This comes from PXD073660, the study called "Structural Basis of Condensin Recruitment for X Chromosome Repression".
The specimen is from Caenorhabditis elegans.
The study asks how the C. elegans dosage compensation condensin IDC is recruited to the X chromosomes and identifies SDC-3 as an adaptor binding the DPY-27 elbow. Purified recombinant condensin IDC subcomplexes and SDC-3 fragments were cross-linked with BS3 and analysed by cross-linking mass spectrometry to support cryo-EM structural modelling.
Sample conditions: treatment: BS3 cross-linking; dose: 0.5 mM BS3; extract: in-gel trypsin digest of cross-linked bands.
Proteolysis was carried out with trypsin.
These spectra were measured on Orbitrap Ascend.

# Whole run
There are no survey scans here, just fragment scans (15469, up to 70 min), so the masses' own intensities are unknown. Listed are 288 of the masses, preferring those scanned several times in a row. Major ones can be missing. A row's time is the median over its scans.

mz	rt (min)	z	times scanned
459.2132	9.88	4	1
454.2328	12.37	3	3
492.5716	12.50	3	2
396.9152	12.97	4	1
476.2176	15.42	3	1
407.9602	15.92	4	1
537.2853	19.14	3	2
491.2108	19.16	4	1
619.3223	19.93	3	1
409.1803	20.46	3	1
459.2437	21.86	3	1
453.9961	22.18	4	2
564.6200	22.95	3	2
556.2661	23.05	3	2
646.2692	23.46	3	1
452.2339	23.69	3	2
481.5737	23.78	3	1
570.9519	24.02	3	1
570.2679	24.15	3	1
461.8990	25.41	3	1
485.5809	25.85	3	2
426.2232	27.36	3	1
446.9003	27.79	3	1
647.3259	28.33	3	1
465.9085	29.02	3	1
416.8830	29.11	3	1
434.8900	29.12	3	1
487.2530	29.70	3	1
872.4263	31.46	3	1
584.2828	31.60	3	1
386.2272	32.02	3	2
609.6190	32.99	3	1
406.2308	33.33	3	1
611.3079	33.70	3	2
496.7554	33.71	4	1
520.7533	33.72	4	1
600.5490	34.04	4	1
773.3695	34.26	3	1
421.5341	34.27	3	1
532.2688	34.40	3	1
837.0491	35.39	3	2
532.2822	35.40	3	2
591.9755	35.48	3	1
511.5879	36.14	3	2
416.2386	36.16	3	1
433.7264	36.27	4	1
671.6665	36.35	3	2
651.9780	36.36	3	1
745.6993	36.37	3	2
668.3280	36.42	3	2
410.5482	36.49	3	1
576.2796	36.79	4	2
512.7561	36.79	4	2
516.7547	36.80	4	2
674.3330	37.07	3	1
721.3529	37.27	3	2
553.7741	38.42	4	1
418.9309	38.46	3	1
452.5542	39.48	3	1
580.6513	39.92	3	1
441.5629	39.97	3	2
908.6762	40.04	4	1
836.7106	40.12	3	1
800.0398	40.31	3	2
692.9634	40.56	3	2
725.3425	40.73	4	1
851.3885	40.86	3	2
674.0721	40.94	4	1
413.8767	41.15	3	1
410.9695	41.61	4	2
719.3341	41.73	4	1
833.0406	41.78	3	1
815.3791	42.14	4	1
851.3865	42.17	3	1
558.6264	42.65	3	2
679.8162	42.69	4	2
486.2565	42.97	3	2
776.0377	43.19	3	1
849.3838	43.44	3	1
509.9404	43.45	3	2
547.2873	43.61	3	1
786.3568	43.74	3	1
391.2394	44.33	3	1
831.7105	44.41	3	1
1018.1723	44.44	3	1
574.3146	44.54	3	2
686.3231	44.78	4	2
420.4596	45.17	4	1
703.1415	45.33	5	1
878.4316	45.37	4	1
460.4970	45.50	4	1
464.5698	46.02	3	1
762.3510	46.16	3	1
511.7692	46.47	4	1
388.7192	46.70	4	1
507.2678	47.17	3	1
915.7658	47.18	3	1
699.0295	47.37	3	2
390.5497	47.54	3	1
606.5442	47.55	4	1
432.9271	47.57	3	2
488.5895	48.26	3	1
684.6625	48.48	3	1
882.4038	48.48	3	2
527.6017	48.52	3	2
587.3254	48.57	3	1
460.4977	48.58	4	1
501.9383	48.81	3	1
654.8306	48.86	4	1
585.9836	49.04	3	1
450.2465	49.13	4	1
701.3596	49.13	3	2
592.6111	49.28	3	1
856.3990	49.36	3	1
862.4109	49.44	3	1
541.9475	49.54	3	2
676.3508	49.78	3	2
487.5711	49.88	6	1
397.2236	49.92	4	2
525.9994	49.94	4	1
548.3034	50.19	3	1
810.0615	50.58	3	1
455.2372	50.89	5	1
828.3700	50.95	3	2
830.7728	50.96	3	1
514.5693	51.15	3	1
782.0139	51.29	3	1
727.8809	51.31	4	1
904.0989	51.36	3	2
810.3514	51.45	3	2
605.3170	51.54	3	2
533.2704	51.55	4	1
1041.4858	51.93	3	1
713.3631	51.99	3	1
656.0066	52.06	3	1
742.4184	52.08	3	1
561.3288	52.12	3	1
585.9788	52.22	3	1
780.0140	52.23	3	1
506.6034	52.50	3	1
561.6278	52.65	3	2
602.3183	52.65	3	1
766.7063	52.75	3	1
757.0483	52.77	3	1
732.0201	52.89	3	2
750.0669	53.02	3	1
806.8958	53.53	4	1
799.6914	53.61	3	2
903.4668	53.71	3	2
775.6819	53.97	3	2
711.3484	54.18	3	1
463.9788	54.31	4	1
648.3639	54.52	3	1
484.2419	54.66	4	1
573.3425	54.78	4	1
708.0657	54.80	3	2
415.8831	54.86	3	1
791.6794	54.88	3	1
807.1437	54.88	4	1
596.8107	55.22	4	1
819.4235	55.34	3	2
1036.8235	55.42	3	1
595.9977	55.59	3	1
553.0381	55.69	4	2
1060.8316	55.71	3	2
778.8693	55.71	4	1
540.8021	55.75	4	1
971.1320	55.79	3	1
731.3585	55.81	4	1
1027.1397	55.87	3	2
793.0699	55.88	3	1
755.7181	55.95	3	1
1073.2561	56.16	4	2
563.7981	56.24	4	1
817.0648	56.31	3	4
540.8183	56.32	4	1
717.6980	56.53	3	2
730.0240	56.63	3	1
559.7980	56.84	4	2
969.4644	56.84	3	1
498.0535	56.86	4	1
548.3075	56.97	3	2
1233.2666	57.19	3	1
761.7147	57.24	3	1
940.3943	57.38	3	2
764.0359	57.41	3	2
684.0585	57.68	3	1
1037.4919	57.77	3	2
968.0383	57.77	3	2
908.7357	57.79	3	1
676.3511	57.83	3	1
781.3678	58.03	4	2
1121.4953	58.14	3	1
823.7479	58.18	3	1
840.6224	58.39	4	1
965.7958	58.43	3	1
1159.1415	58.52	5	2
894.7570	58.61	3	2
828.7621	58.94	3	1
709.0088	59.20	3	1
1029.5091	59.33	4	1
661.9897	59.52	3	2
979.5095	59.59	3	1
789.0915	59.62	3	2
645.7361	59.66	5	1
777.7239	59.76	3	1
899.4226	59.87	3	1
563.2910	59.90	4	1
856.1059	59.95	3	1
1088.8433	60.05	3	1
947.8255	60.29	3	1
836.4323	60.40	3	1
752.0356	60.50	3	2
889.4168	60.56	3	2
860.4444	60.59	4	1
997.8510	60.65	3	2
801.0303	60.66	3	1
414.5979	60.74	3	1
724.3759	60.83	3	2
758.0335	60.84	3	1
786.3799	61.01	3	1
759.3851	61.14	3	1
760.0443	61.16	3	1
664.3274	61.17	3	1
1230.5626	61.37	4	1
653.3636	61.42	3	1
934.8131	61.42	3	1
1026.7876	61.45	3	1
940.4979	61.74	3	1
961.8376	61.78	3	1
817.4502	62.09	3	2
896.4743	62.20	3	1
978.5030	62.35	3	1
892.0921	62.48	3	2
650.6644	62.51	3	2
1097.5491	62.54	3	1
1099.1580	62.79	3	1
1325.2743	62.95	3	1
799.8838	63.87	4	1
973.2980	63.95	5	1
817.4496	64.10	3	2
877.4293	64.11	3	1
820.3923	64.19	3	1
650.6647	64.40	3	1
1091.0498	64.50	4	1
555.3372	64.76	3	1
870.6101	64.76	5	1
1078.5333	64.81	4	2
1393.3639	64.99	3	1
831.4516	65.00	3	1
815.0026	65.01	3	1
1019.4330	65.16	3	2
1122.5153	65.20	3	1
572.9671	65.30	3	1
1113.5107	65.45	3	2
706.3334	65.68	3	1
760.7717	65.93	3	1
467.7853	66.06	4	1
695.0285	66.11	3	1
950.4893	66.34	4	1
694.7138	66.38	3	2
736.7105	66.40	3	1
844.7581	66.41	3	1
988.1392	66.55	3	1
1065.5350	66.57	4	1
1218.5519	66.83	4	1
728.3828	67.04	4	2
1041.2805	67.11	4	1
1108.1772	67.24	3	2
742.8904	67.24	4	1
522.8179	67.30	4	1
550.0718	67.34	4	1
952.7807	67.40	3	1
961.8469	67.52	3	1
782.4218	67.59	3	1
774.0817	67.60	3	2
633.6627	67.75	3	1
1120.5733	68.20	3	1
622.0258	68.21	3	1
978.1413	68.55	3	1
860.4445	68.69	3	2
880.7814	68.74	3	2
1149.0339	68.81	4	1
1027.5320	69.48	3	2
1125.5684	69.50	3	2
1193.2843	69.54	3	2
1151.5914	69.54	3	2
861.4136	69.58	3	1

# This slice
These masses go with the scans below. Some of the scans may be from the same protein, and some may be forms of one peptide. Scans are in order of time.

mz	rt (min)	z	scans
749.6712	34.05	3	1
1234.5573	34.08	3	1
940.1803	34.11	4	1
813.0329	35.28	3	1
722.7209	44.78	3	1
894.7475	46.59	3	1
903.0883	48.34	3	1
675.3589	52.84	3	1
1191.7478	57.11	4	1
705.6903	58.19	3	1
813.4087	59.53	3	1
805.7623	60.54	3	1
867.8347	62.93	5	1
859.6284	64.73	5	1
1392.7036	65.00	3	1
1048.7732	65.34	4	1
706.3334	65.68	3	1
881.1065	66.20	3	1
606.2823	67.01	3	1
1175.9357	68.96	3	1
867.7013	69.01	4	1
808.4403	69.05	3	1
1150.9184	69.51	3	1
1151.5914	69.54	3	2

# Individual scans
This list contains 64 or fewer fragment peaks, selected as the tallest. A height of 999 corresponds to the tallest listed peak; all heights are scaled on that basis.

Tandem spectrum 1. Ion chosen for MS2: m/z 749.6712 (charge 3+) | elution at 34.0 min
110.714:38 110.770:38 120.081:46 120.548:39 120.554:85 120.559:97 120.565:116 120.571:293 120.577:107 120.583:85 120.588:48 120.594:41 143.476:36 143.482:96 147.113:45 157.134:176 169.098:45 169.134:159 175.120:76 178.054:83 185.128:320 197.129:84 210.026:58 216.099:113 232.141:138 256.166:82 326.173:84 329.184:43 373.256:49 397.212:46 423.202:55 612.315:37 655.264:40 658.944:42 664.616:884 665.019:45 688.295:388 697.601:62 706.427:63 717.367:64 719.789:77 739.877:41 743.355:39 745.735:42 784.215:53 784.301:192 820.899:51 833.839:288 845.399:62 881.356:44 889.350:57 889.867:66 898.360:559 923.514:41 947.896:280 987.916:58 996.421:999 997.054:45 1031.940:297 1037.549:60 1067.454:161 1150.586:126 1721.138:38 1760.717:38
Explained peaks: 175.120 y1; 232.141 y2; 845.399 y7; 423.202 y7++; 655.264 y11++; 719.789 y12++; 784.301 y13++; 833.839 y14++; 898.360 y15++; 947.896 y16++; 996.421 y17++; 664.616 y17+++; 1031.940 y18++; 688.295 y18+++; 1067.454 y19++; 185.128 b2; 256.166 b3; 889.350 y15-H2O++; 987.916 y17-NH3++; 157.134 a2; 169.098 int AP; 169.134 int PV-CO; 197.129 int PV; 326.173 int PVE
Call: LAAPVEVEEM[+31.9898]EGDNNRNDGR - 0.85
From: Condensin complex subunit dpy-26 (dpy-26, G5EGE9)

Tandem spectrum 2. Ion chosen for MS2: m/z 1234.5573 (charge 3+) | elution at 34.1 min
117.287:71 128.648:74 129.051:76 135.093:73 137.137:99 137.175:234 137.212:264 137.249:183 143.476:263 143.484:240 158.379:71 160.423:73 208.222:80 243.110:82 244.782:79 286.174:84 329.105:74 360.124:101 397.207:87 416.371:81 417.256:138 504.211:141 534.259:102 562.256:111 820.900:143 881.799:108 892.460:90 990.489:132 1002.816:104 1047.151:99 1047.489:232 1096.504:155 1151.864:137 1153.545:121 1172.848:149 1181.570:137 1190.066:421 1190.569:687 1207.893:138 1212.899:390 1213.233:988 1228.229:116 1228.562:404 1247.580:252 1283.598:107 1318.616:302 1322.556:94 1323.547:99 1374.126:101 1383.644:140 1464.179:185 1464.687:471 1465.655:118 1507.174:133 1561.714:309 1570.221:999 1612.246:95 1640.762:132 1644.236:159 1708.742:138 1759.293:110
Explained peaks: 417.256 y3; 990.489 y9; 1153.545 y10; 1640.762 y15; 820.900 y15++; 1047.489 y19++; 1190.066 y21++; 1247.580 y22++; 1318.616 y24++; 1464.687 y26++; 1644.236 y29++; 1708.742 y30++; 1759.293 y31++; 286.174 b3; 562.256 b5; 1323.547 b12; 1181.570 y21-NH3++; 1374.126 y25-H2O++; 1561.714 y28-H2O++; 397.207 b4-H2O; 534.259 a5; 1228.562 precursor-H2O+++; 360.124 int M[+15.9949]PD; 1190.569 y21++ iso1
Call: ALTEM[+15.9949]PDYQ[+0.9840]AADERPNNQPTTSTYGTANTENRK - 0.50; or ALTEM[+15.9949]PDYQAADERPNNQPTTSTYGTANTENRK at M+1 - 0.35
The extra dalton could be deamidation or an isotope peak.
From: Condensin complex subunit dpy-26 (dpy-26, G5EGE9)

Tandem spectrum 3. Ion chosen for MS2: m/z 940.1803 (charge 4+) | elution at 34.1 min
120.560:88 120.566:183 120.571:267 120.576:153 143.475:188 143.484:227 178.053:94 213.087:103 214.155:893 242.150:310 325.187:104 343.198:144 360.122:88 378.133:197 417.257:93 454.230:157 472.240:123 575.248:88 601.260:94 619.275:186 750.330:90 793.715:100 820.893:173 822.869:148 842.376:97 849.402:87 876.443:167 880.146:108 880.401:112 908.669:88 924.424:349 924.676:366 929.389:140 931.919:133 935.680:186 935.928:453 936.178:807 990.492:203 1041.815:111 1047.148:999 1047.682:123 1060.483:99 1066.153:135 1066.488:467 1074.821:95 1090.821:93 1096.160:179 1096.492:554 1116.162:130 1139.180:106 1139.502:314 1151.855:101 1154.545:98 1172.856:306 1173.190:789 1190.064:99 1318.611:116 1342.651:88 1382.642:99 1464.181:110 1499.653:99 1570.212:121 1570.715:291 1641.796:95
Explained peaks: 417.257 y3; 990.492 y9; 820.893 y15++; 1190.064 y21++; 793.715 y21+++; 1318.611 y24++; 1382.642 y25++; 1464.181 y26++; 1570.212 y28++; 1047.148 y28+++; 1096.160 y29+++; 1139.180 y30+++; 1172.856 y31+++; 242.150 b2; 343.198 b3; 472.240 b4; 619.275 b5; 325.187 b3-H2O; 454.230 b4-H2O; 601.260 b5-H2O; 214.155 a2; 935.680 precursor-H2O++++; 935.928 precursor-NH3++++; 213.087 int PD; 360.122 int M[+15.9949]PD; 378.133 int TEM[+15.9949]; 575.248 int PDYQA; 936.178 precursor-NH3++++ iso1; 1096.492 y29+++ iso1; 1173.190 y31+++ iso1; 1570.715 y28++ iso1
Call: [+57.0215]-ALTEM[+15.9949]PDYQAADERPNNQPTTSTYGTANTENRK - 0.40
From: Condensin complex subunit dpy-26 (dpy-26, G5EGE9), if the peptide is right

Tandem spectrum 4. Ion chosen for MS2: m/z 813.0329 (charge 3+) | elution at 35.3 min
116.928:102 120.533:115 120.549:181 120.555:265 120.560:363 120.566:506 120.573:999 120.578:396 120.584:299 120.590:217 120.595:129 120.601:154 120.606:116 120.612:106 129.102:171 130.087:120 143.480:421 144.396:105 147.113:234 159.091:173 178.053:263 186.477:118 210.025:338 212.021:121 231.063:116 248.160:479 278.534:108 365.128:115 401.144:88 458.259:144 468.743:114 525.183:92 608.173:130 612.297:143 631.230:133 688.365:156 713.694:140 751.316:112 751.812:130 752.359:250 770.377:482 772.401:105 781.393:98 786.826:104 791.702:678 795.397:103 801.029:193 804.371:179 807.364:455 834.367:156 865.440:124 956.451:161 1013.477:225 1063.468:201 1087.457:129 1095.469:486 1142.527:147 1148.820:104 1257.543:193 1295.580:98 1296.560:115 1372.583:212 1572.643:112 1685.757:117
Explained peaks: 147.113 y1; 248.160 y2; 752.359 y6; 865.440 y7; 468.743 y8++; 1295.580 y11; 834.367 y14++; 770.377 b7; 956.451 b8; 1013.477 b9; 1142.527 b10; 1257.543 b11; 1372.583 b12; 751.316 b13++; 1572.643 b14; 786.826 b14++; 1685.757 b15; 1095.469 b19++; 129.102 y1-H2O; 130.087 y1-NH3; 688.365 y6-CH4SO; 791.702 precursor-CH4SO+++; 807.364 precursor-NH3+++; 159.091 imm. W; 751.812 b13++ iso1
Call: NGIRAEEWGEDDEAIM[+15.9949]KNDTK - 0.99
From: Condensin complex subunit dpy-26 (dpy-26, G5EGE9)

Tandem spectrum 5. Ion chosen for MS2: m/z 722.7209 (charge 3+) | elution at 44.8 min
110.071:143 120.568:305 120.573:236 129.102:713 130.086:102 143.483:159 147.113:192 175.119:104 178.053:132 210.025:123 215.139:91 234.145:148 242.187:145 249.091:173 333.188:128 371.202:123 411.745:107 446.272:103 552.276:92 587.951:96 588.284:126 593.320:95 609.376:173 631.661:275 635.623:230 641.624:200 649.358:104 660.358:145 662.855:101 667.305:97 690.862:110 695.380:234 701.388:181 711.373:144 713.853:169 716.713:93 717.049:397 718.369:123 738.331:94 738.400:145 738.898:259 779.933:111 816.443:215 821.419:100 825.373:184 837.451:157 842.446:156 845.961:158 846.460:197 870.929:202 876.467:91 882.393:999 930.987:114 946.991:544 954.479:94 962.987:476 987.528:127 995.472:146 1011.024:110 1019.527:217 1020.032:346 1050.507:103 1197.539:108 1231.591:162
Explained peaks: 147.113 y1; 234.145 y2; 371.202 y3; 695.380 y6; 842.446 y7; 1231.591 y10; 870.929 y15++; 962.987 y17++; 1019.527 y18++; 242.187 b2; 411.745 b8++; 662.855 b12++; 129.102 y1-H2O; 130.086 y1-NH3; 930.987 y17-CH4SO++; 954.479 y17-NH3++; 987.528 y18-CH4SO++; 1011.024 y18-NH3++; 701.388 precursor-CH4SO+++; 716.713 precursor-H2O+++; 717.049 precursor-NH3+++; 110.071 imm. H; 1020.032 y18++ iso1
Call: KLALTASHINQM[+15.9949]FPNIHSK - 0.99
From: Condensin complex subunit dpy-26 (dpy-26, G5EGE9)

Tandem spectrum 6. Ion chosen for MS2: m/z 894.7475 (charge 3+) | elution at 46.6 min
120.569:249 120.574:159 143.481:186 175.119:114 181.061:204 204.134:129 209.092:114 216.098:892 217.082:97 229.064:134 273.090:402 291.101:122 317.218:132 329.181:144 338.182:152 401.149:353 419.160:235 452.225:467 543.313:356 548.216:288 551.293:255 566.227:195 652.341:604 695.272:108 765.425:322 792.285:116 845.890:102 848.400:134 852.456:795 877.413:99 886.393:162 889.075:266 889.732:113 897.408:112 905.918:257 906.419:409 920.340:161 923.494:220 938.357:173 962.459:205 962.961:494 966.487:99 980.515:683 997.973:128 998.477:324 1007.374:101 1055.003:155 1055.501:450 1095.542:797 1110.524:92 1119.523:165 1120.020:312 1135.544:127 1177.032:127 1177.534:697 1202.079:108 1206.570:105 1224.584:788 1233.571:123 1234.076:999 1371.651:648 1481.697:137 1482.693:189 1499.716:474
Explained peaks: 204.134 y2; 317.218 y3; 543.313 y5; 906.419 y15++; 962.961 y16++; 998.477 y17++; 1055.501 y18++; 1120.020 y19++; 1177.534 y20++; 1234.076 y21++; 216.098 b2; 329.181 b3; 1206.570 y10-NH3; 897.408 y15-H2O++; 1202.079 y21-CH4SO++; 889.075 precursor-NH3+++
Call: SQLDENAIDEQESYRN[+0.9840]M[+15.9949]VPEIGK - 0.45; or SQLDENAIDEQ[+0.9840]ESYRNM[+15.9949]VPEIGK - 0.20; or SQLDEN[+0.9840]AIDEQESYRNM[+15.9949]VPEIGK - 0.20
Same sequence; the site is what is uncertain.
From: Condensin complex subunit dpy-26 (dpy-26, G5EGE9)

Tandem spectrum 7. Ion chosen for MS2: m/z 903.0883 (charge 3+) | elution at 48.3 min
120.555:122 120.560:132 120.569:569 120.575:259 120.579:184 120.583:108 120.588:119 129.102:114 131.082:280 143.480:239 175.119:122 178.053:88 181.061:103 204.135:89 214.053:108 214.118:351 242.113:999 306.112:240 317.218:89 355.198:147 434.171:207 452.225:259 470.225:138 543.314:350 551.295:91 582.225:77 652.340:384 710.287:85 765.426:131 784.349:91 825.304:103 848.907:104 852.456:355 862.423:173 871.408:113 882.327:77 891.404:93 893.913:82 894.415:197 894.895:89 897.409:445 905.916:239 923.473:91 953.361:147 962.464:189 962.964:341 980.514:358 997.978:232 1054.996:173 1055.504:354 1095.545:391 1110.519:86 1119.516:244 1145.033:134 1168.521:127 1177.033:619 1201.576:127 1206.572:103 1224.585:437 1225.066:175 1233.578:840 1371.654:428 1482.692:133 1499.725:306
Explained peaks: 204.135 y2; 317.218 y3; 543.314 y5; 905.916 y15++; 962.464 y16++; 997.978 y17++; 1054.996 y18++; 1119.516 y19++; 1177.033 y20++; 1233.578 y21++; 242.113 b2; 355.198 b3; 470.225 b4; 784.349 b7; 129.102 y1-H2O; 1110.519 y19-H2O++; 1145.033 y20-CH4SO++; 1168.521 y20-NH3++; 1201.576 y21-CH4SO++; 1224.585 y21-H2O++; 1225.066 y21-NH3++; 214.118 a2; 897.409 precursor-NH3+++; 962.964 y16++ iso1; 1055.504 y18++ iso1
Call: [+26.0157]-SQLDENAIDEQESYRNM[+15.9949]VPEIGK - 0.45
From: Condensin complex subunit dpy-26 (dpy-26, G5EGE9), if the peptide is right

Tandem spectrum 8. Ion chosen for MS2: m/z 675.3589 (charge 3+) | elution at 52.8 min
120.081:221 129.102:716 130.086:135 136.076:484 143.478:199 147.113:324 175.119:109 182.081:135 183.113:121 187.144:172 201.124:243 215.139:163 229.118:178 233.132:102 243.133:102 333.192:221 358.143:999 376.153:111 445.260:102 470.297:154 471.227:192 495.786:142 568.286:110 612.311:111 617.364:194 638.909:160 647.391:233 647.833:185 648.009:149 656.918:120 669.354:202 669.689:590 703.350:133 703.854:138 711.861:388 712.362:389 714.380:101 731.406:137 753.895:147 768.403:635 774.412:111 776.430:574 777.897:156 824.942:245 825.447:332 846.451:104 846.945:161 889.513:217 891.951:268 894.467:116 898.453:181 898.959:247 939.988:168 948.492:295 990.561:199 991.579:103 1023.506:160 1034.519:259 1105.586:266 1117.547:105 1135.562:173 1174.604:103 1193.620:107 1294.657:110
Explained peaks: 147.113 y1; 333.192 y2; 647.391 y5; 776.430 y6; 889.513 y7; 445.260 y7++; 990.561 y8; 495.786 y8++; 1105.586 y9; 777.897 y13++; 891.951 y15++; 948.492 y16++; 470.297 b4; 617.364 b5; 731.406 b6; 1034.519 b9; 1135.562 b10; 568.286 b10++; 846.451 b15++; 129.102 y1-H2O; 130.086 y1-NH3; 1174.604 y10-H2O; 939.988 y16-NH3++; 714.380 b6-NH3; 1117.547 b10-H2O; 669.354 precursor-H2O+++; 669.689 precursor-NH3+++; 187.144 int TL-CO; 201.124 int EV-CO; 215.139 int TL; 229.118 int EV; 243.133 int LE; 120.081 imm. F; 846.945 b15++ iso1
Call: KLEVFNTSDTLESKVWK - 0.99
From: Condensin complex subunit dpy-26 (dpy-26, G5EGE9)

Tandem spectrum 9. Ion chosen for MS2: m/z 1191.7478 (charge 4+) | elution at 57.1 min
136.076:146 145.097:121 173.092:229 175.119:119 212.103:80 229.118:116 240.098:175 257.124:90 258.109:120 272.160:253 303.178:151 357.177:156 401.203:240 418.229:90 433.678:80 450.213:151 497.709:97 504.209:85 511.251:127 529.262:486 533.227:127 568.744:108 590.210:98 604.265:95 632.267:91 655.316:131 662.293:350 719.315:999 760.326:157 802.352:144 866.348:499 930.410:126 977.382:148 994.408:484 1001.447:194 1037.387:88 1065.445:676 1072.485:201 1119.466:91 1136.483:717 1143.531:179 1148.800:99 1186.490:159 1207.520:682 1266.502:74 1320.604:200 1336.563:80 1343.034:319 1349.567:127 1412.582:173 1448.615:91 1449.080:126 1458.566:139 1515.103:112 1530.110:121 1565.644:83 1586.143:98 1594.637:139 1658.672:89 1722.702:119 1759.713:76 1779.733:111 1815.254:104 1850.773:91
Explained peaks: 175.119 y1; 303.178 y2; 450.213 y3; 662.293 y5; 719.315 y6; 866.348 y7; 433.678 y7++; 994.408 y8; 497.709 y8++; 1065.445 y9; 533.227 y9++; 1136.483 y10; 568.744 y10++; 1207.520 y11; 604.265 y11++; 1320.604 y12; 1412.582 y35+++; 173.092 b2; 272.160 b3; 401.203 b4; 529.262 b5; 1336.563 b12; 1565.644 b14; 1343.034 b22++; 1530.110 b25++; 1594.637 b26++; 1658.672 b27++; 1722.702 b28++; 655.316 y6-CH4SO; 802.352 y7-CH4SO; 930.410 y8-CH4SO; 977.382 y8-NH3; 1001.447 y9-CH4SO; 1072.485 y10-CH4SO; 1119.466 y10-NH3; 1815.254 y30-NH3++; 511.251 b5-H2O; 145.097 a2; 212.103 int PN; 229.118 int VE; 240.098 int EQ-H2O; 257.124 int QQ; 258.109 int EQ; 357.177 int VEQ; 504.209 int PNYE; 590.210 int PFDDD; 632.267 int PNYEQ; 760.326 int PNYEQQ; 136.076 imm. Y
Call: TAVEQPFDDDFANDYYDEDRYDPNYEQQLAAAQM[+15.9949]GPDM[+15.9949]QR - 0.99
From: Condensin complex subunit dpy-26 (dpy-26, G5EGE9)

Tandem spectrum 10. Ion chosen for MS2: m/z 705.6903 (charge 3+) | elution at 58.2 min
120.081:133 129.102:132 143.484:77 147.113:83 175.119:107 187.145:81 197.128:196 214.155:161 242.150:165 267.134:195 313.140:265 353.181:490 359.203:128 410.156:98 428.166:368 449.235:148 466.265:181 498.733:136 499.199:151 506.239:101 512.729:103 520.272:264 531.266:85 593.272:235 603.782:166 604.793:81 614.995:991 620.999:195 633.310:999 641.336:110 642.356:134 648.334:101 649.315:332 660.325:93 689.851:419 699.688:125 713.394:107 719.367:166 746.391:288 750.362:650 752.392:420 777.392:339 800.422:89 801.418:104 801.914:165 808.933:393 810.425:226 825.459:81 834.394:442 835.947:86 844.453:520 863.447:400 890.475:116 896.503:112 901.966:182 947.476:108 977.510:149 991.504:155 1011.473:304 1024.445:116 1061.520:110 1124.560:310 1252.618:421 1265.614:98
Explained peaks: no ion series assigned
Call: not identified

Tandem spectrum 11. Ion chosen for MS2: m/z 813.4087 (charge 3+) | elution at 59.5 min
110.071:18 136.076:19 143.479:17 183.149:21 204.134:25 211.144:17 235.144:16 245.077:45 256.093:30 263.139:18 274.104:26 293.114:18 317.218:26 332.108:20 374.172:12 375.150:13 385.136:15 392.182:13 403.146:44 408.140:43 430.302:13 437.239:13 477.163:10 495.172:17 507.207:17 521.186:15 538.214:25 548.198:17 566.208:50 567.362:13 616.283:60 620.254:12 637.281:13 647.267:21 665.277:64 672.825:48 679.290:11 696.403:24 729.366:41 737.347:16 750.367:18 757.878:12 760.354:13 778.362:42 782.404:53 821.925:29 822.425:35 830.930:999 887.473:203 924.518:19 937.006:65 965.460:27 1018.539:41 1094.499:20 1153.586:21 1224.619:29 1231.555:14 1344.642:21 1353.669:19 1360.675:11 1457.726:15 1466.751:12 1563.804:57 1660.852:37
Explained peaks: 204.134 y2; 317.218 y3; 430.302 y4; 567.362 y5; 696.403 y6; 924.518 y8; 1153.586 y10; 1224.619 y11; 1353.669 y12; 1466.751 y13; 1563.804 y14; 782.404 y14++; 1660.852 y15; 830.930 y15++; 887.473 y16++; 937.006 y17++; 1018.539 y18++; 274.104 b3; 403.146 b4; 566.208 b5; 665.277 b6; 778.362 b7; 821.925 y15-H2O++; 256.093 b3-H2O; 385.136 b4-H2O; 548.198 b5-H2O; 647.267 b6-H2O; 760.354 b7-H2O; 375.150 a4; 538.214 a5; 637.281 a6; 750.367 a7; 183.149 int LP-CO; 211.144 int LP; 235.144 int YV-CO; 245.077 int DE; 263.139 int YV; 293.114 int EY; 332.108 int SDE; 374.172 int EYV-H2O; 392.182 int EYV; 408.140 int DEY; 437.239 int PPLE; 495.172 int SDEY; 507.207 int DEYV; 110.071 imm. H; 136.076 imm. Y; 822.425 y15-H2O++ iso1
Call: ASDEYVLPPLEANDLDEHLIGK - 0.99
From: Condensin complex subunit dpy-26 (dpy-26, G5EGE9)

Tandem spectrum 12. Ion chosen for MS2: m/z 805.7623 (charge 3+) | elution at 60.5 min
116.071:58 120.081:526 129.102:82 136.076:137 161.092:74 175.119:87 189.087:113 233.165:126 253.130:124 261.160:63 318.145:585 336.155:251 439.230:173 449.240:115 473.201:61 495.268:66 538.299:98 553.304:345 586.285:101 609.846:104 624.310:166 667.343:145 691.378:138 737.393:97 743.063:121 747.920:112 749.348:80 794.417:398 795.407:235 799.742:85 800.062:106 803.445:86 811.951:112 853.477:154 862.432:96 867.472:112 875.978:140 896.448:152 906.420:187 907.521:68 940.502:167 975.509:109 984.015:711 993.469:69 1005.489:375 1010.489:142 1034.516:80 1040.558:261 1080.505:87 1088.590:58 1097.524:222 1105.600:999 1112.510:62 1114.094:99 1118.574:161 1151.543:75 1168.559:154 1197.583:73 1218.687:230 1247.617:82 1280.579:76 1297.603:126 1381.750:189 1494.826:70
Explained peaks: 253.130 y2; 495.268 y4; 624.310 y5; 737.393 y6; 794.417 y7; 1105.600 y10; 553.304 y10++; 1218.687 y11; 609.846 y11++; 1381.750 y12; 691.378 y12++; 1494.826 y13; 747.920 y13++; 811.951 y14++; 875.978 y15++; 940.502 y16++; 984.015 y17++; 1040.558 y18++; 1114.094 y19++; 743.063 y19+++; 189.087 b2; 336.155 b3; 449.240 b4; 1034.516 b9; 1197.583 b10; 867.472 y15-NH3++; 975.509 y17-NH3++; 318.145 b3-H2O; 161.092 a2; 233.165 int FL-CO; 261.160 int FL; 473.201 int SEQQ; 120.081 imm. F; 136.076 imm. Y
Call: STFLSEQQLYLPTLGIENKPH - 0.90
From: Condensin complex subunit dpy-26 (dpy-26, G5EGE9)

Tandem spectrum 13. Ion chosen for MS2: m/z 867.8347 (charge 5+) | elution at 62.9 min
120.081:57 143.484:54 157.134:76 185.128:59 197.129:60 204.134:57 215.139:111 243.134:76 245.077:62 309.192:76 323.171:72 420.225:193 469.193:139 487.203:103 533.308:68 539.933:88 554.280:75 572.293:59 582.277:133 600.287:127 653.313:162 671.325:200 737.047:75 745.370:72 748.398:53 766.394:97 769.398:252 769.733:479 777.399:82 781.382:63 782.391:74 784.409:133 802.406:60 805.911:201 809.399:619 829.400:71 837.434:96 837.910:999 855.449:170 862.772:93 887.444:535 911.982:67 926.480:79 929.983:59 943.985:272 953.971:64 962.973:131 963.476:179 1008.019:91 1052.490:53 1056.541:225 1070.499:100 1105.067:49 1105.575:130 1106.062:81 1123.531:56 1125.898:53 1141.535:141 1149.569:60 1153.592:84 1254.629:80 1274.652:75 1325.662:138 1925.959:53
Explained peaks: no ion series assigned
Call: no confident match

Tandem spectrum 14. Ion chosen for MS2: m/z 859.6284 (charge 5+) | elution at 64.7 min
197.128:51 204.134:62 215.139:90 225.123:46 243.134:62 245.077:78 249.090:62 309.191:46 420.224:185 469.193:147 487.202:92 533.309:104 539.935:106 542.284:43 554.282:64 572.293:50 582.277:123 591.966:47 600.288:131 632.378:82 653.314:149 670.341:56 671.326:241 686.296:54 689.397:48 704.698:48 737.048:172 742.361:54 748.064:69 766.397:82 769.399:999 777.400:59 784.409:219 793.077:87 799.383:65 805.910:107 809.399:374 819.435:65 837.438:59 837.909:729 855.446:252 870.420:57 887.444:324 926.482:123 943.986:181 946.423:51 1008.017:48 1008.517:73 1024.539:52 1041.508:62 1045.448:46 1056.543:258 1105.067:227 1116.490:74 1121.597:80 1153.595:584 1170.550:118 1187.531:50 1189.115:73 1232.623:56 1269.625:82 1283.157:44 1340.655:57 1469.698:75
Explained peaks: 204.134 y2; 809.399 y14++; 539.935 y14+++; 837.909 y15++; 887.444 y16++; 591.966 y16+++; 943.986 y17++; 1008.017 y18++; 1056.543 y19++; 704.698 y19+++; 1105.067 y20++; 737.048 y20+++; 1153.595 y21++; 769.399 y21+++; 1189.115 y22++; 793.077 y22+++; 1232.623 y23++; 1283.157 y24++; 243.134 b2; 487.202 b4; 600.288 b5; 671.326 b6; 784.409 b7; 855.446 b8; 926.482 b9; 1041.508 b10; 1170.550 b11; 1269.625 b12; 1340.655 b13; 1469.698 b14; 777.400 y14-CH4SO++; 805.910 y15-CH4SO++; 1024.539 y19-CH4SO++; 1121.597 y21-CH4SO++; 225.123 b2-H2O; 469.193 b4-H2O; 582.277 b5-H2O; 653.314 b6-H2O; 766.397 b7-H2O; 837.438 b8-H2O; 215.139 a2; 572.293 a5; 245.077 int ED; 249.090 int M[+15.9949]T; 420.224 int PPPQ; 533.309 int PPPQL; 632.378 int PPPQLV; 1008.517 y18++ iso1
Call: ELEDIALAADEVAELM[+15.9949]TSAPPPQLVGPSAEM[+15.9949]REEIQNIGK - 0.99
From: Condensin complex subunit dpy-26 (dpy-26, G5EGE9)

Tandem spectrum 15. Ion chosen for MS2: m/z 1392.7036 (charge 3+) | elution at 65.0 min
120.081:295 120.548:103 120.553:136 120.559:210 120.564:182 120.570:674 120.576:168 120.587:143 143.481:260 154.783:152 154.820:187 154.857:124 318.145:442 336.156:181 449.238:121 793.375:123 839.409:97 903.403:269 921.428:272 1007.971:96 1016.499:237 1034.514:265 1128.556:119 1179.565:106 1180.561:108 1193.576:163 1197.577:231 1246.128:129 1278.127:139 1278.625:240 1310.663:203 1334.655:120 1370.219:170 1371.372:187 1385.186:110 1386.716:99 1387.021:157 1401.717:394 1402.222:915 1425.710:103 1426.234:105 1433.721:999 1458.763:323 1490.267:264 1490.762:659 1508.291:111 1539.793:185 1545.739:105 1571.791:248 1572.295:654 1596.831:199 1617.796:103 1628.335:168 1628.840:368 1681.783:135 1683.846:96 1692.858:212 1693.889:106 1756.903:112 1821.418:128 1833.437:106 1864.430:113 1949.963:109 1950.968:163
Relative to scan 12, this peptide measures about 1760.82 Da heavier. Recurring here: that scan's b3, b4, b9 and b10. Moved by the same mass, divided by the ion's charge: scan 12's y10++ to 1433.721 (y26++ here), y11++ to 1490.267 (y27++ here), y12++ to 1571.791 (y28++ here), y13++ to 1628.335 (y29++ here), y17++ to 1864.430 (y33++ here).
Explained peaks: 903.403 y8; 1016.499 y9; 1128.556 y20++; 1278.127 y23++; 1334.655 y24++; 1385.186 y25++; 1433.721 y26++; 1490.267 y27++; 1571.791 y28++; 1628.335 y29++; 1864.430 y33++; 336.156 b3; 449.238 b4; 793.375 b7; 921.428 b8; 1034.514 b9; 1197.577 b10; 1310.663 b11; 839.409 y8-CH4SO; 1545.739 y14-CH4SO; 1949.963 y18-CH4SO; 1246.128 y23-CH4SO++; 1401.717 y26-CH4SO++; 1539.793 y28-CH4SO++; 1683.846 y30-NH3++; 318.145 b3-H2O; 1179.565 b10-H2O; 1180.561 b10-NH3; 1490.762 b13-H2O; 1572.295 b28-NH3++; 1628.840 b29-NH3++; 1371.372 precursor-CH4SO+++; 1387.021 precursor-NH3+++; 120.081 imm. F; 1278.625 y23++ iso1; 1402.222 y26-CH4SO++ iso1; 1950.968 y18-CH4SO iso1
Call: STFLSEQQLYLPTLGIENKPHVAFEM[+15.9949]GLLGNSGM[+15.9949]FFK - 0.90
From: Condensin complex subunit dpy-26 (dpy-26, G5EGE9)

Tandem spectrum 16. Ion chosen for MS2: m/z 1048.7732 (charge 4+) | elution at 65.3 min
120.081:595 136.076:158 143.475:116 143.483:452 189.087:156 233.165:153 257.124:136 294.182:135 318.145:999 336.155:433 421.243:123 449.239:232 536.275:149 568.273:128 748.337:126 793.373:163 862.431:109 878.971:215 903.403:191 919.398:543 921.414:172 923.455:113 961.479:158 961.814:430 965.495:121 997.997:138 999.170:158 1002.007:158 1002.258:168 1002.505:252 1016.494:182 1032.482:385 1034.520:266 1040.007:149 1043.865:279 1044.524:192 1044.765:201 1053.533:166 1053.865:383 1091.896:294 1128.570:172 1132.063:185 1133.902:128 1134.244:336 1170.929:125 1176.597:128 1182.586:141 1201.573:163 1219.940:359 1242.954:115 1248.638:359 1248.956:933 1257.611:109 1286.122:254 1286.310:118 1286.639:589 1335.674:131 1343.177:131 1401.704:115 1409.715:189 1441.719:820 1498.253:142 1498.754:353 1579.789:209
Compared with scan 15, this peptide measures about 15.97 Da heavier. The peaks in common include scan 15's b3, b4, b7 and b9. Moved by the same mass, divided by the ion's charge: scan 15's y8 to 919.398, y9 to 1032.482, y23++ to 1286.122, y26++ to 1441.719, y27++ to 1498.253.
Explained peaks: 294.182 y2; 748.337 y6; 919.398 y8; 1032.482 y9; 1257.611 y22++; 1286.122 y23++; 1441.719 y26++; 961.479 y26+++; 1498.253 y27++; 999.170 y27+++; 1579.789 y28++; 1053.533 y28+++; 1133.902 y30+++; 1176.597 y31+++; 1286.310 y34+++; 189.087 b2; 336.155 b3; 449.239 b4; 536.275 b5; 793.373 b7; 1034.520 b9; 1091.896 b29+++; 1409.715 y26-CH4SO++; 318.145 b3-H2O; 421.243 a4; 1044.524 precursor-NH3++++; 257.124 int QQ; 120.081 imm. F; 136.076 imm. Y; 961.814 y26+++ iso1; 1044.765 precursor-NH3++++ iso1; 1053.865 y28+++ iso1; 1134.244 y30+++ iso1; 1498.754 y27++ iso1
Call: STFLSEQQLYLPTLGIENKPHVAFEM[+15.9949]GLLGNSGM[+31.9898]FFK - 0.85
From: Condensin complex subunit dpy-26 (dpy-26, G5EGE9)

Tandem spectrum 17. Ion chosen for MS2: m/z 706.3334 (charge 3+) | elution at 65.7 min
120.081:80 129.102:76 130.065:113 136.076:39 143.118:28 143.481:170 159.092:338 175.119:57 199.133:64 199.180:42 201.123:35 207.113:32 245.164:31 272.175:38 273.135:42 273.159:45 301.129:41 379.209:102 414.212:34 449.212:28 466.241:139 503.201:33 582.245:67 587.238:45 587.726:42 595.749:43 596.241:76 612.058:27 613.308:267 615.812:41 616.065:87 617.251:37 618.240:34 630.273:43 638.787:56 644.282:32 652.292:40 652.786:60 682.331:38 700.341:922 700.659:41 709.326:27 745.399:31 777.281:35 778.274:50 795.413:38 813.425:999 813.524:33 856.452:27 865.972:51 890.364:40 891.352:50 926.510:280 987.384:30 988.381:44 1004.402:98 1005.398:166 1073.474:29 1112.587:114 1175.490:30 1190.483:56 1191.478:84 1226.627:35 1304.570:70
Explained peaks: 175.119 y1; 379.209 y3; 466.241 y4; 613.308 y5; 700.341 y6; 813.425 y7; 926.510 y8; 1112.587 y9; 1226.627 y10; 618.240 b6; 778.274 b7; 891.352 b8; 1005.398 b9; 1191.478 b10; 596.241 b10++; 1304.570 b11; 652.786 b11++; 709.326 b12++; 449.212 y4-NH3; 682.331 y6-H2O; 795.413 y7-H2O; 987.384 b9-H2O; 587.238 b10-H2O++; 587.726 b10-NH3++; 273.159 a3; 700.659 precursor-NH3+++; 201.123 int LS; 273.135 int NW-CO; 301.129 int NW; 414.212 int LNW; 120.081 imm. F; 159.092 imm. W
Call: GN[+0.9840]KDSDC[+57.0215]LNWLLSFSGFR - 0.75; or GNKDSDC[+57.0215]LN[+0.9840]WLLSFSGFR - 0.15
Same sequence; the site is what is uncertain.
From: Condensin complex subunit dpy-26 (dpy-26, G5EGE9)

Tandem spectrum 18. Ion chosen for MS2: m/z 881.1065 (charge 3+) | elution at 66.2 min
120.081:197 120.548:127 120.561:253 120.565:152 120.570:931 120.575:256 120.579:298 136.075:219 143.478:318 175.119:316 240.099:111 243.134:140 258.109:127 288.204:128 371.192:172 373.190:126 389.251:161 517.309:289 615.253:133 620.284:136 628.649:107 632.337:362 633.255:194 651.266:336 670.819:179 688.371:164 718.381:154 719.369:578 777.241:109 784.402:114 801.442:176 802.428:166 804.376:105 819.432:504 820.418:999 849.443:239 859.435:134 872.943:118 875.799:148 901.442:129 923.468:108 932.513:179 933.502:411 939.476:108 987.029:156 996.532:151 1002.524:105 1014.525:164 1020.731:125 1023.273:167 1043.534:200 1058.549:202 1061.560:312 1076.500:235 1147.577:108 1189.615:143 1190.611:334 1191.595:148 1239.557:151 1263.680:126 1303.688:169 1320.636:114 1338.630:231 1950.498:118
Explained peaks: 175.119 y1; 288.204 y2; 389.251 y3; 517.309 y4; 632.337 y5; 719.369 y6; 820.418 y7; 933.502 y8; 1061.560 y9; 1190.611 y10; 1303.688 y11; 651.266 b6; 1076.500 b10; 1239.557 b11; 1338.630 b12; 987.029 y17-H2O++; 633.255 b6-H2O; 240.099 int EQ-H2O; 243.134 int LE; 258.109 int EQ; 371.192 int LEQ; 688.371 int PSIQYV; 136.075 imm. Y
Call: TDSLSM[+15.9949]PSIQYVLEQLTSN[+0.9840]QTLR - 0.95
From: Condensin complex subunit dpy-26 (dpy-26, G5EGE9)

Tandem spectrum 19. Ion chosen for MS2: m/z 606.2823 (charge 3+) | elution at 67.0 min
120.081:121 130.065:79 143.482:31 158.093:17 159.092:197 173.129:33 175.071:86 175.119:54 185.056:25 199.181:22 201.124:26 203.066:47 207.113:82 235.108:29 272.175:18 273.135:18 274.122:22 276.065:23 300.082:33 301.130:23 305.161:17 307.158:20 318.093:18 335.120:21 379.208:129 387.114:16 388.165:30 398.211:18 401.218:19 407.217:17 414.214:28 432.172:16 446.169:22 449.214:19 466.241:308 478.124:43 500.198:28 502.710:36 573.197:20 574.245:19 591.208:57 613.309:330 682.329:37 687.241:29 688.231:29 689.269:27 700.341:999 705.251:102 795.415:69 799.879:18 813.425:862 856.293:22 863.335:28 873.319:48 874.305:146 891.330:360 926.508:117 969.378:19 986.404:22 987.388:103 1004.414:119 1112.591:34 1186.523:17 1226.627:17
Explained peaks: 175.119 y1; 379.208 y3; 466.241 y4; 613.309 y5; 307.158 y5++; 700.341 y6; 813.425 y7; 407.217 y7++; 926.508 y8; 1112.591 y9; 1226.627 y10; 203.066 b2; 318.093 b3; 478.124 b4; 591.208 b5; 705.251 b6; 891.330 b7; 1004.414 b8; 158.093 y1-NH3; 305.161 y2-NH3; 449.214 y4-NH3; 682.329 y6-H2O; 795.415 y7-H2O; 398.211 y7-H2O++; 185.056 b2-H2O; 300.082 b3-H2O; 573.197 b5-H2O; 687.241 b6-H2O; 688.231 b6-NH3; 873.319 b7-H2O; 874.305 b7-NH3; 986.404 b8-H2O; 987.388 b8-NH3; 1186.523 b10-H2O; 175.071 a2; 863.335 a7; 173.129 int LS-CO; 201.124 int LS; 207.113 int SF-CO; 235.108 int SF; 273.135 int NW-CO; 274.122 int C[+57.0215]L; 276.065 int DC[+57.0215]; 301.130 int NW; 388.165 int C[+57.0215]LN; 414.214 int LNW; 574.245 int C[+57.0215]LNW; 120.081 imm. F; 159.092 imm. W
Call: DSDC[+57.0215]LNWLLSFSGFR - 0.99
From: Condensin complex subunit dpy-26 (dpy-26, G5EGE9)

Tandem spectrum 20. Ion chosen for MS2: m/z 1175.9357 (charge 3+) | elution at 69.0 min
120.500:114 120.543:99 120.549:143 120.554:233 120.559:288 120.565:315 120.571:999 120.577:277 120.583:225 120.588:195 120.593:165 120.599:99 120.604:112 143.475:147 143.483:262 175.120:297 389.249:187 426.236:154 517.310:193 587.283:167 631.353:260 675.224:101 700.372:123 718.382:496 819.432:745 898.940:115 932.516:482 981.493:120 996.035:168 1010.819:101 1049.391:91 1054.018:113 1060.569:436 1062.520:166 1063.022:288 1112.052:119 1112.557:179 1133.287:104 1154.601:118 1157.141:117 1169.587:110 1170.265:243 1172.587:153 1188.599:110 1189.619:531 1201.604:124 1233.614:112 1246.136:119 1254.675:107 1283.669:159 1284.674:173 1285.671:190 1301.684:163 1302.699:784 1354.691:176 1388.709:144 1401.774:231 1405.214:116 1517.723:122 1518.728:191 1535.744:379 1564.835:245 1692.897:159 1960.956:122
Compared with scan 18, this peptide measures about 884.49 Da heavier. Recurring here: scan 18's y1, y3 and y4.
Explained peaks: 175.120 y1; 389.249 y3; 517.310 y4; 631.353 y5; 718.382 y6; 819.432 y7; 932.516 y8; 1060.569 y9; 1189.619 y10; 1302.699 y11; 1401.774 y12; 1564.835 y13; 1692.897 y14; 587.283 b5; 700.372 b6; 981.493 b17++; 1063.022 b18++; 1112.557 b19++; 1233.614 b21++; 1172.587 y10-NH3; 1285.671 y11-NH3; 1405.214 y24-NH3++; 1518.728 b13-H2O; 1054.018 b18-H2O++; 1154.601 precursor-CH4SO+++; 1170.265 precursor-NH3+++; 426.236 int PSIQ
Call: C[+57.0215]LAEILK[+58.0055]TDSLSM[+15.9949]PSIQYVLEQLTSNQTLR - 0.65
From: Condensin complex subunit dpy-26 (dpy-26, G5EGE9), if the peptide is right

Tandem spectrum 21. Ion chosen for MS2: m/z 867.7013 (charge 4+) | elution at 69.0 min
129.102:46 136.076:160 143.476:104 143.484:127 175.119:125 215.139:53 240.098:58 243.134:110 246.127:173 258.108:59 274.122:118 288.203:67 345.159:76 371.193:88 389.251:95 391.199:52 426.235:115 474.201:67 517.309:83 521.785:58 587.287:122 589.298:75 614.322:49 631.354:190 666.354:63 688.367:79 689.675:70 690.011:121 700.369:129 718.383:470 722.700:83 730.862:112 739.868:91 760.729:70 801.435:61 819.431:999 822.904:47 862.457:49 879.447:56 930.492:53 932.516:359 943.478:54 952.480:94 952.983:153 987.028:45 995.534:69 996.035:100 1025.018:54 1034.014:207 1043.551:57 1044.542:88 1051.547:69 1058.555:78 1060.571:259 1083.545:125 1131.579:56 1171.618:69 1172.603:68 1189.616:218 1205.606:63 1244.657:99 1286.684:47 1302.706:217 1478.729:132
Compared with scan 18, the neutral mass is about 826.48 Da heavier. The peaks in common include scan 18's y1, y2, y3 and y4.
Explained peaks: 175.119 y1; 288.203 y2; 389.251 y3; 517.309 y4; 631.354 y5; 718.383 y6; 819.431 y7; 932.516 y8; 1060.571 y9; 1189.616 y10; 1302.706 y11; 995.534 y17++; 274.122 b2; 345.159 b3; 474.201 b4; 587.287 b5; 700.369 b6; 1044.542 b9; 1131.579 b10; 1244.657 b11; 1478.729 b13; 739.868 b13++; 952.480 b17++; 1034.014 b18++; 1083.545 b19++; 614.322 y5-NH3; 1043.551 y9-NH3; 521.785 y9-H2O++; 987.028 y17-NH3++; 730.862 b13-H2O++; 822.904 b15-H2O++; 879.447 b16-H2O++; 943.478 b17-H2O++; 246.127 a2; 215.139 int LT; 240.098 int EQ-H2O; 243.134 int EI; 258.108 int EQ; 371.193 int LEQ; 391.199 int QYV; 426.235 int PSIQ; 589.298 int PSIQY; 688.367 int PSIQYV; 136.076 imm. Y; 952.983 b17++ iso1; 996.035 y17++ iso1
Call: C[+57.0215]LAEILKTDSLSM[+15.9949]PSIQYVLEQLTSNQTLR - 0.99
From: Condensin complex subunit dpy-26 (dpy-26, G5EGE9)

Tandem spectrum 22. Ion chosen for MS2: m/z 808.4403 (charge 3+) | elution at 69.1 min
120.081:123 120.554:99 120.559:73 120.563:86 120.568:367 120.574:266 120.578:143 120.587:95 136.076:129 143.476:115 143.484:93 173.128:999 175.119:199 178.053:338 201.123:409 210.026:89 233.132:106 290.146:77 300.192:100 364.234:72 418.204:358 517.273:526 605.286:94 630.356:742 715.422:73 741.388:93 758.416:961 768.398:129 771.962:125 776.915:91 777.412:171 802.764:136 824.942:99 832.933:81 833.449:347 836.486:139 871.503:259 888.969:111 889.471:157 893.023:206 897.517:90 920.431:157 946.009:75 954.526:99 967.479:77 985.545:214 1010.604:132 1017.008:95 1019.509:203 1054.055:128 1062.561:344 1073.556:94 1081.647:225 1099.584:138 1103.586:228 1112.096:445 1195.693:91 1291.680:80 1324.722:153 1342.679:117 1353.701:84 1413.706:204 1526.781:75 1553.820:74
Explained peaks: 175.119 y1; 290.146 y2; 418.204 y3; 517.273 y4; 630.356 y5; 758.416 y6; 871.503 y7; 985.545 y8; 1099.584 y9; 1342.679 y11; 1413.706 y12; 1526.781 y13; 888.969 y15++; 1062.561 y18++; 1112.096 y19++; 201.123 b2; 300.192 b3; 897.517 b8; 1010.604 b9; 1081.647 b10; 1195.693 b11; 1324.722 b12; 776.915 b14++; 833.449 b15++; 741.388 y6-NH3; 1054.055 y18-NH3++; 1103.586 y19-NH3++; 768.398 b14-NH3++; 824.942 b15-NH3++; 173.128 a2; 802.764 precursor-NH3+++; 364.234 int LLH; 120.081 imm. F; 777.412 b14++ iso1; 889.471 y15++ iso1
Call: SIVSFLLHIANENNLQIVQDR - 0.99
From: Condensin complex subunit dpy-26 (dpy-26, G5EGE9)

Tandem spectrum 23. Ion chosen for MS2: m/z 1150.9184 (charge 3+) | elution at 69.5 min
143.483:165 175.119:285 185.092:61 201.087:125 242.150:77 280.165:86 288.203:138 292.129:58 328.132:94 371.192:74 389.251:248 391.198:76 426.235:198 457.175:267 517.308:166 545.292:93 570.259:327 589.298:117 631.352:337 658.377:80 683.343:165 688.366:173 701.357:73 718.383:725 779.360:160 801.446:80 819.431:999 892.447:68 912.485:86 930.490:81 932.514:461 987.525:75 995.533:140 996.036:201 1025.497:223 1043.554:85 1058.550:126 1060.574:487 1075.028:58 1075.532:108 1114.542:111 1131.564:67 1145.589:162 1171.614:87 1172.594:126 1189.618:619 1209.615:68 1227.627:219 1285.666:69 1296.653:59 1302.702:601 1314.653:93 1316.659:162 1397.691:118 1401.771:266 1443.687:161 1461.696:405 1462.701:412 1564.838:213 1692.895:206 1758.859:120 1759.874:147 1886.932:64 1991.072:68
Compared with scan 21, the neutral mass is about 17.04 Da lighter. The peaks in common include that scan's y5, y6, y7, y8, y9, y10, y11 and y17++. Shifted by that mass, divided by the ion's charge: scan 21's b10 to 1114.542, b11 to 1227.627, b13 to 1461.696, b18++ to 1025.497, b19++ to 1075.028.
Explained peaks: 175.119 y1; 288.203 y2; 389.251 y3; 517.308 y4; 631.352 y5; 718.383 y6; 819.431 y7; 932.514 y8; 1060.574 y9; 1189.618 y10; 1302.702 y11; 1401.771 y12; 1564.838 y13; 1692.895 y14; 995.533 y17++; 328.132 b3; 457.175 b4; 570.259 b5; 683.343 b6; 912.485 b8; 1114.542 b10; 1227.627 b11; 1314.653 b12; 1461.696 b13; 1758.859 b16; 1886.932 b17; 1025.497 b18++; 1075.028 b19++; 1131.564 b20++; 1316.659 b23++; 701.357 y6-NH3; 1043.554 y9-NH3; 1171.614 y10-H2O; 1172.594 y10-NH3; 1285.666 y11-NH3; 1209.615 b11-H2O; 1296.653 b12-H2O; 1397.691 b13-CH4SO; 1443.687 b13-H2O; 185.092 int PS; 201.087 int AE; 242.150 int IQ; 292.129 int QY; 371.192 int LEQ; 391.198 int QYV; 426.235 int PSIQ; 589.298 int PSIQY; 688.366 int PSIQYV; 996.036 y17++ iso1; 1075.532 b19++ iso1; 1462.701 b13 iso1; 1759.874 b16 iso1
Call: C[+39.9949]LAEILKTDSLSM[+15.9949]PSIQYVLEQLTSNQTLR - 0.70
From: Condensin complex subunit dpy-26 (dpy-26, G5EGE9), if the peptide is right

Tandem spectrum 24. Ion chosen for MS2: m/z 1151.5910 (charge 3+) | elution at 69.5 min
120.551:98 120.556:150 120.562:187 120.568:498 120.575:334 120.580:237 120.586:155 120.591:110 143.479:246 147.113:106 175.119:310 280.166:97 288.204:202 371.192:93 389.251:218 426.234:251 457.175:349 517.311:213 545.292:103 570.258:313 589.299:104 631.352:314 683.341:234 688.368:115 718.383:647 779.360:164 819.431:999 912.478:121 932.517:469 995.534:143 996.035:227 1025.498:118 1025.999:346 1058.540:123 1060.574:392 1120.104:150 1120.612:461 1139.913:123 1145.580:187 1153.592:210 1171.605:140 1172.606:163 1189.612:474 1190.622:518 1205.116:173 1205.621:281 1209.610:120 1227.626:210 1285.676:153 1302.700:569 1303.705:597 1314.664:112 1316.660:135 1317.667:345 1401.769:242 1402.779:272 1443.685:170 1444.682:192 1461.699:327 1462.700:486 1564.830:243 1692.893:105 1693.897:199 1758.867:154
Explained peaks: no ion series assigned
Call: unknown

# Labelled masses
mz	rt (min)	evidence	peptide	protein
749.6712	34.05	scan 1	LAAPVEVEEM[+31.9898]EGDNNRNDGR	dpy-26
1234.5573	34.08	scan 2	ALTEM[+15.9949]PDYQ[+0.9840]AADERPNNQPTTSTYGTANTENRK (uncertain)	dpy-26
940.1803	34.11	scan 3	[+57.0215]-ALTEM[+15.9949]PDYQAADERPNNQPTTSTYGTANTENRK (only a guess)	dpy-26, if the peptide is right
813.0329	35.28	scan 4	NGIRAEEWGEDDEAIM[+15.9949]KNDTK	dpy-26
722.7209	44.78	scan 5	KLALTASHINQM[+15.9949]FPNIHSK	dpy-26
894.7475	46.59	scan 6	SQLDENAIDEQESYRN[+0.9840]M[+15.9949]VPEIGK (site uncertain)	dpy-26
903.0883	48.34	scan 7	[+26.0157]-SQLDENAIDEQESYRNM[+15.9949]VPEIGK (only a guess)	dpy-26, if the peptide is right
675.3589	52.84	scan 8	KLEVFNTSDTLESKVWK	dpy-26
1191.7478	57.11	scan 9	TAVEQPFDDDFANDYYDEDRYDPNYEQQLAAAQM[+15.9949]GPDM[+15.9949]QR	dpy-26
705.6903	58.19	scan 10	not assigned	-
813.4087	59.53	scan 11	ASDEYVLPPLEANDLDEHLIGK	dpy-26
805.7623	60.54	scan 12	STFLSEQQLYLPTLGIENKPH	dpy-26
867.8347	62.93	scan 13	not assigned	-
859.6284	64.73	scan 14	ELEDIALAADEVAELM[+15.9949]TSAPPPQLVGPSAEM[+15.9949]REEIQNIGK	dpy-26
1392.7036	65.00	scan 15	STFLSEQQLYLPTLGIENKPHVAFEM[+15.9949]GLLGNSGM[+15.9949]FFK	dpy-26
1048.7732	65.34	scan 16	STFLSEQQLYLPTLGIENKPHVAFEM[+15.9949]GLLGNSGM[+31.9898]FFK	dpy-26
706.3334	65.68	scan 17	GN[+0.9840]KDSDC[+57.0215]LNWLLSFSGFR (site uncertain)	dpy-26
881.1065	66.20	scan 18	TDSLSM[+15.9949]PSIQYVLEQLTSN[+0.9840]QTLR	dpy-26
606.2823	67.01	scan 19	DSDC[+57.0215]LNWLLSFSGFR	dpy-26
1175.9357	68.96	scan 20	C[+57.0215]LAEILK[+58.0055]TDSLSM[+15.9949]PSIQYVLEQLTSNQTLR (uncertain)	dpy-26, if the peptide is right
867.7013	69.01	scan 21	C[+57.0215]LAEILKTDSLSM[+15.9949]PSIQYVLEQLTSNQTLR	dpy-26
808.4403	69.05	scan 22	SIVSFLLHIANENNLQIVQDR	dpy-26
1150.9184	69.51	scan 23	C[+39.9949]LAEILKTDSLSM[+15.9949]PSIQYVLEQLTSNQTLR (uncertain)	dpy-26, if the peptide is right
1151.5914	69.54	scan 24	not assigned	-

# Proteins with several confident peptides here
- Scans 1, 2, 4, 5, 6, 8, 9, 11, 12, 14, 15, 16, 17, 18, 19, 21 and 22: 16 peptides of Condensin complex subunit dpy-26 (dpy-26, G5EGE9). These scans cover residues 444-465, 484-521, 554-576, 665-684, 710-749, 819-855, 882-899, 918-976, 1011-1040, 1091-1123 and 1151-1171 of its 1263 residues. Scans 3, 7, 20 and 23 may belong here too.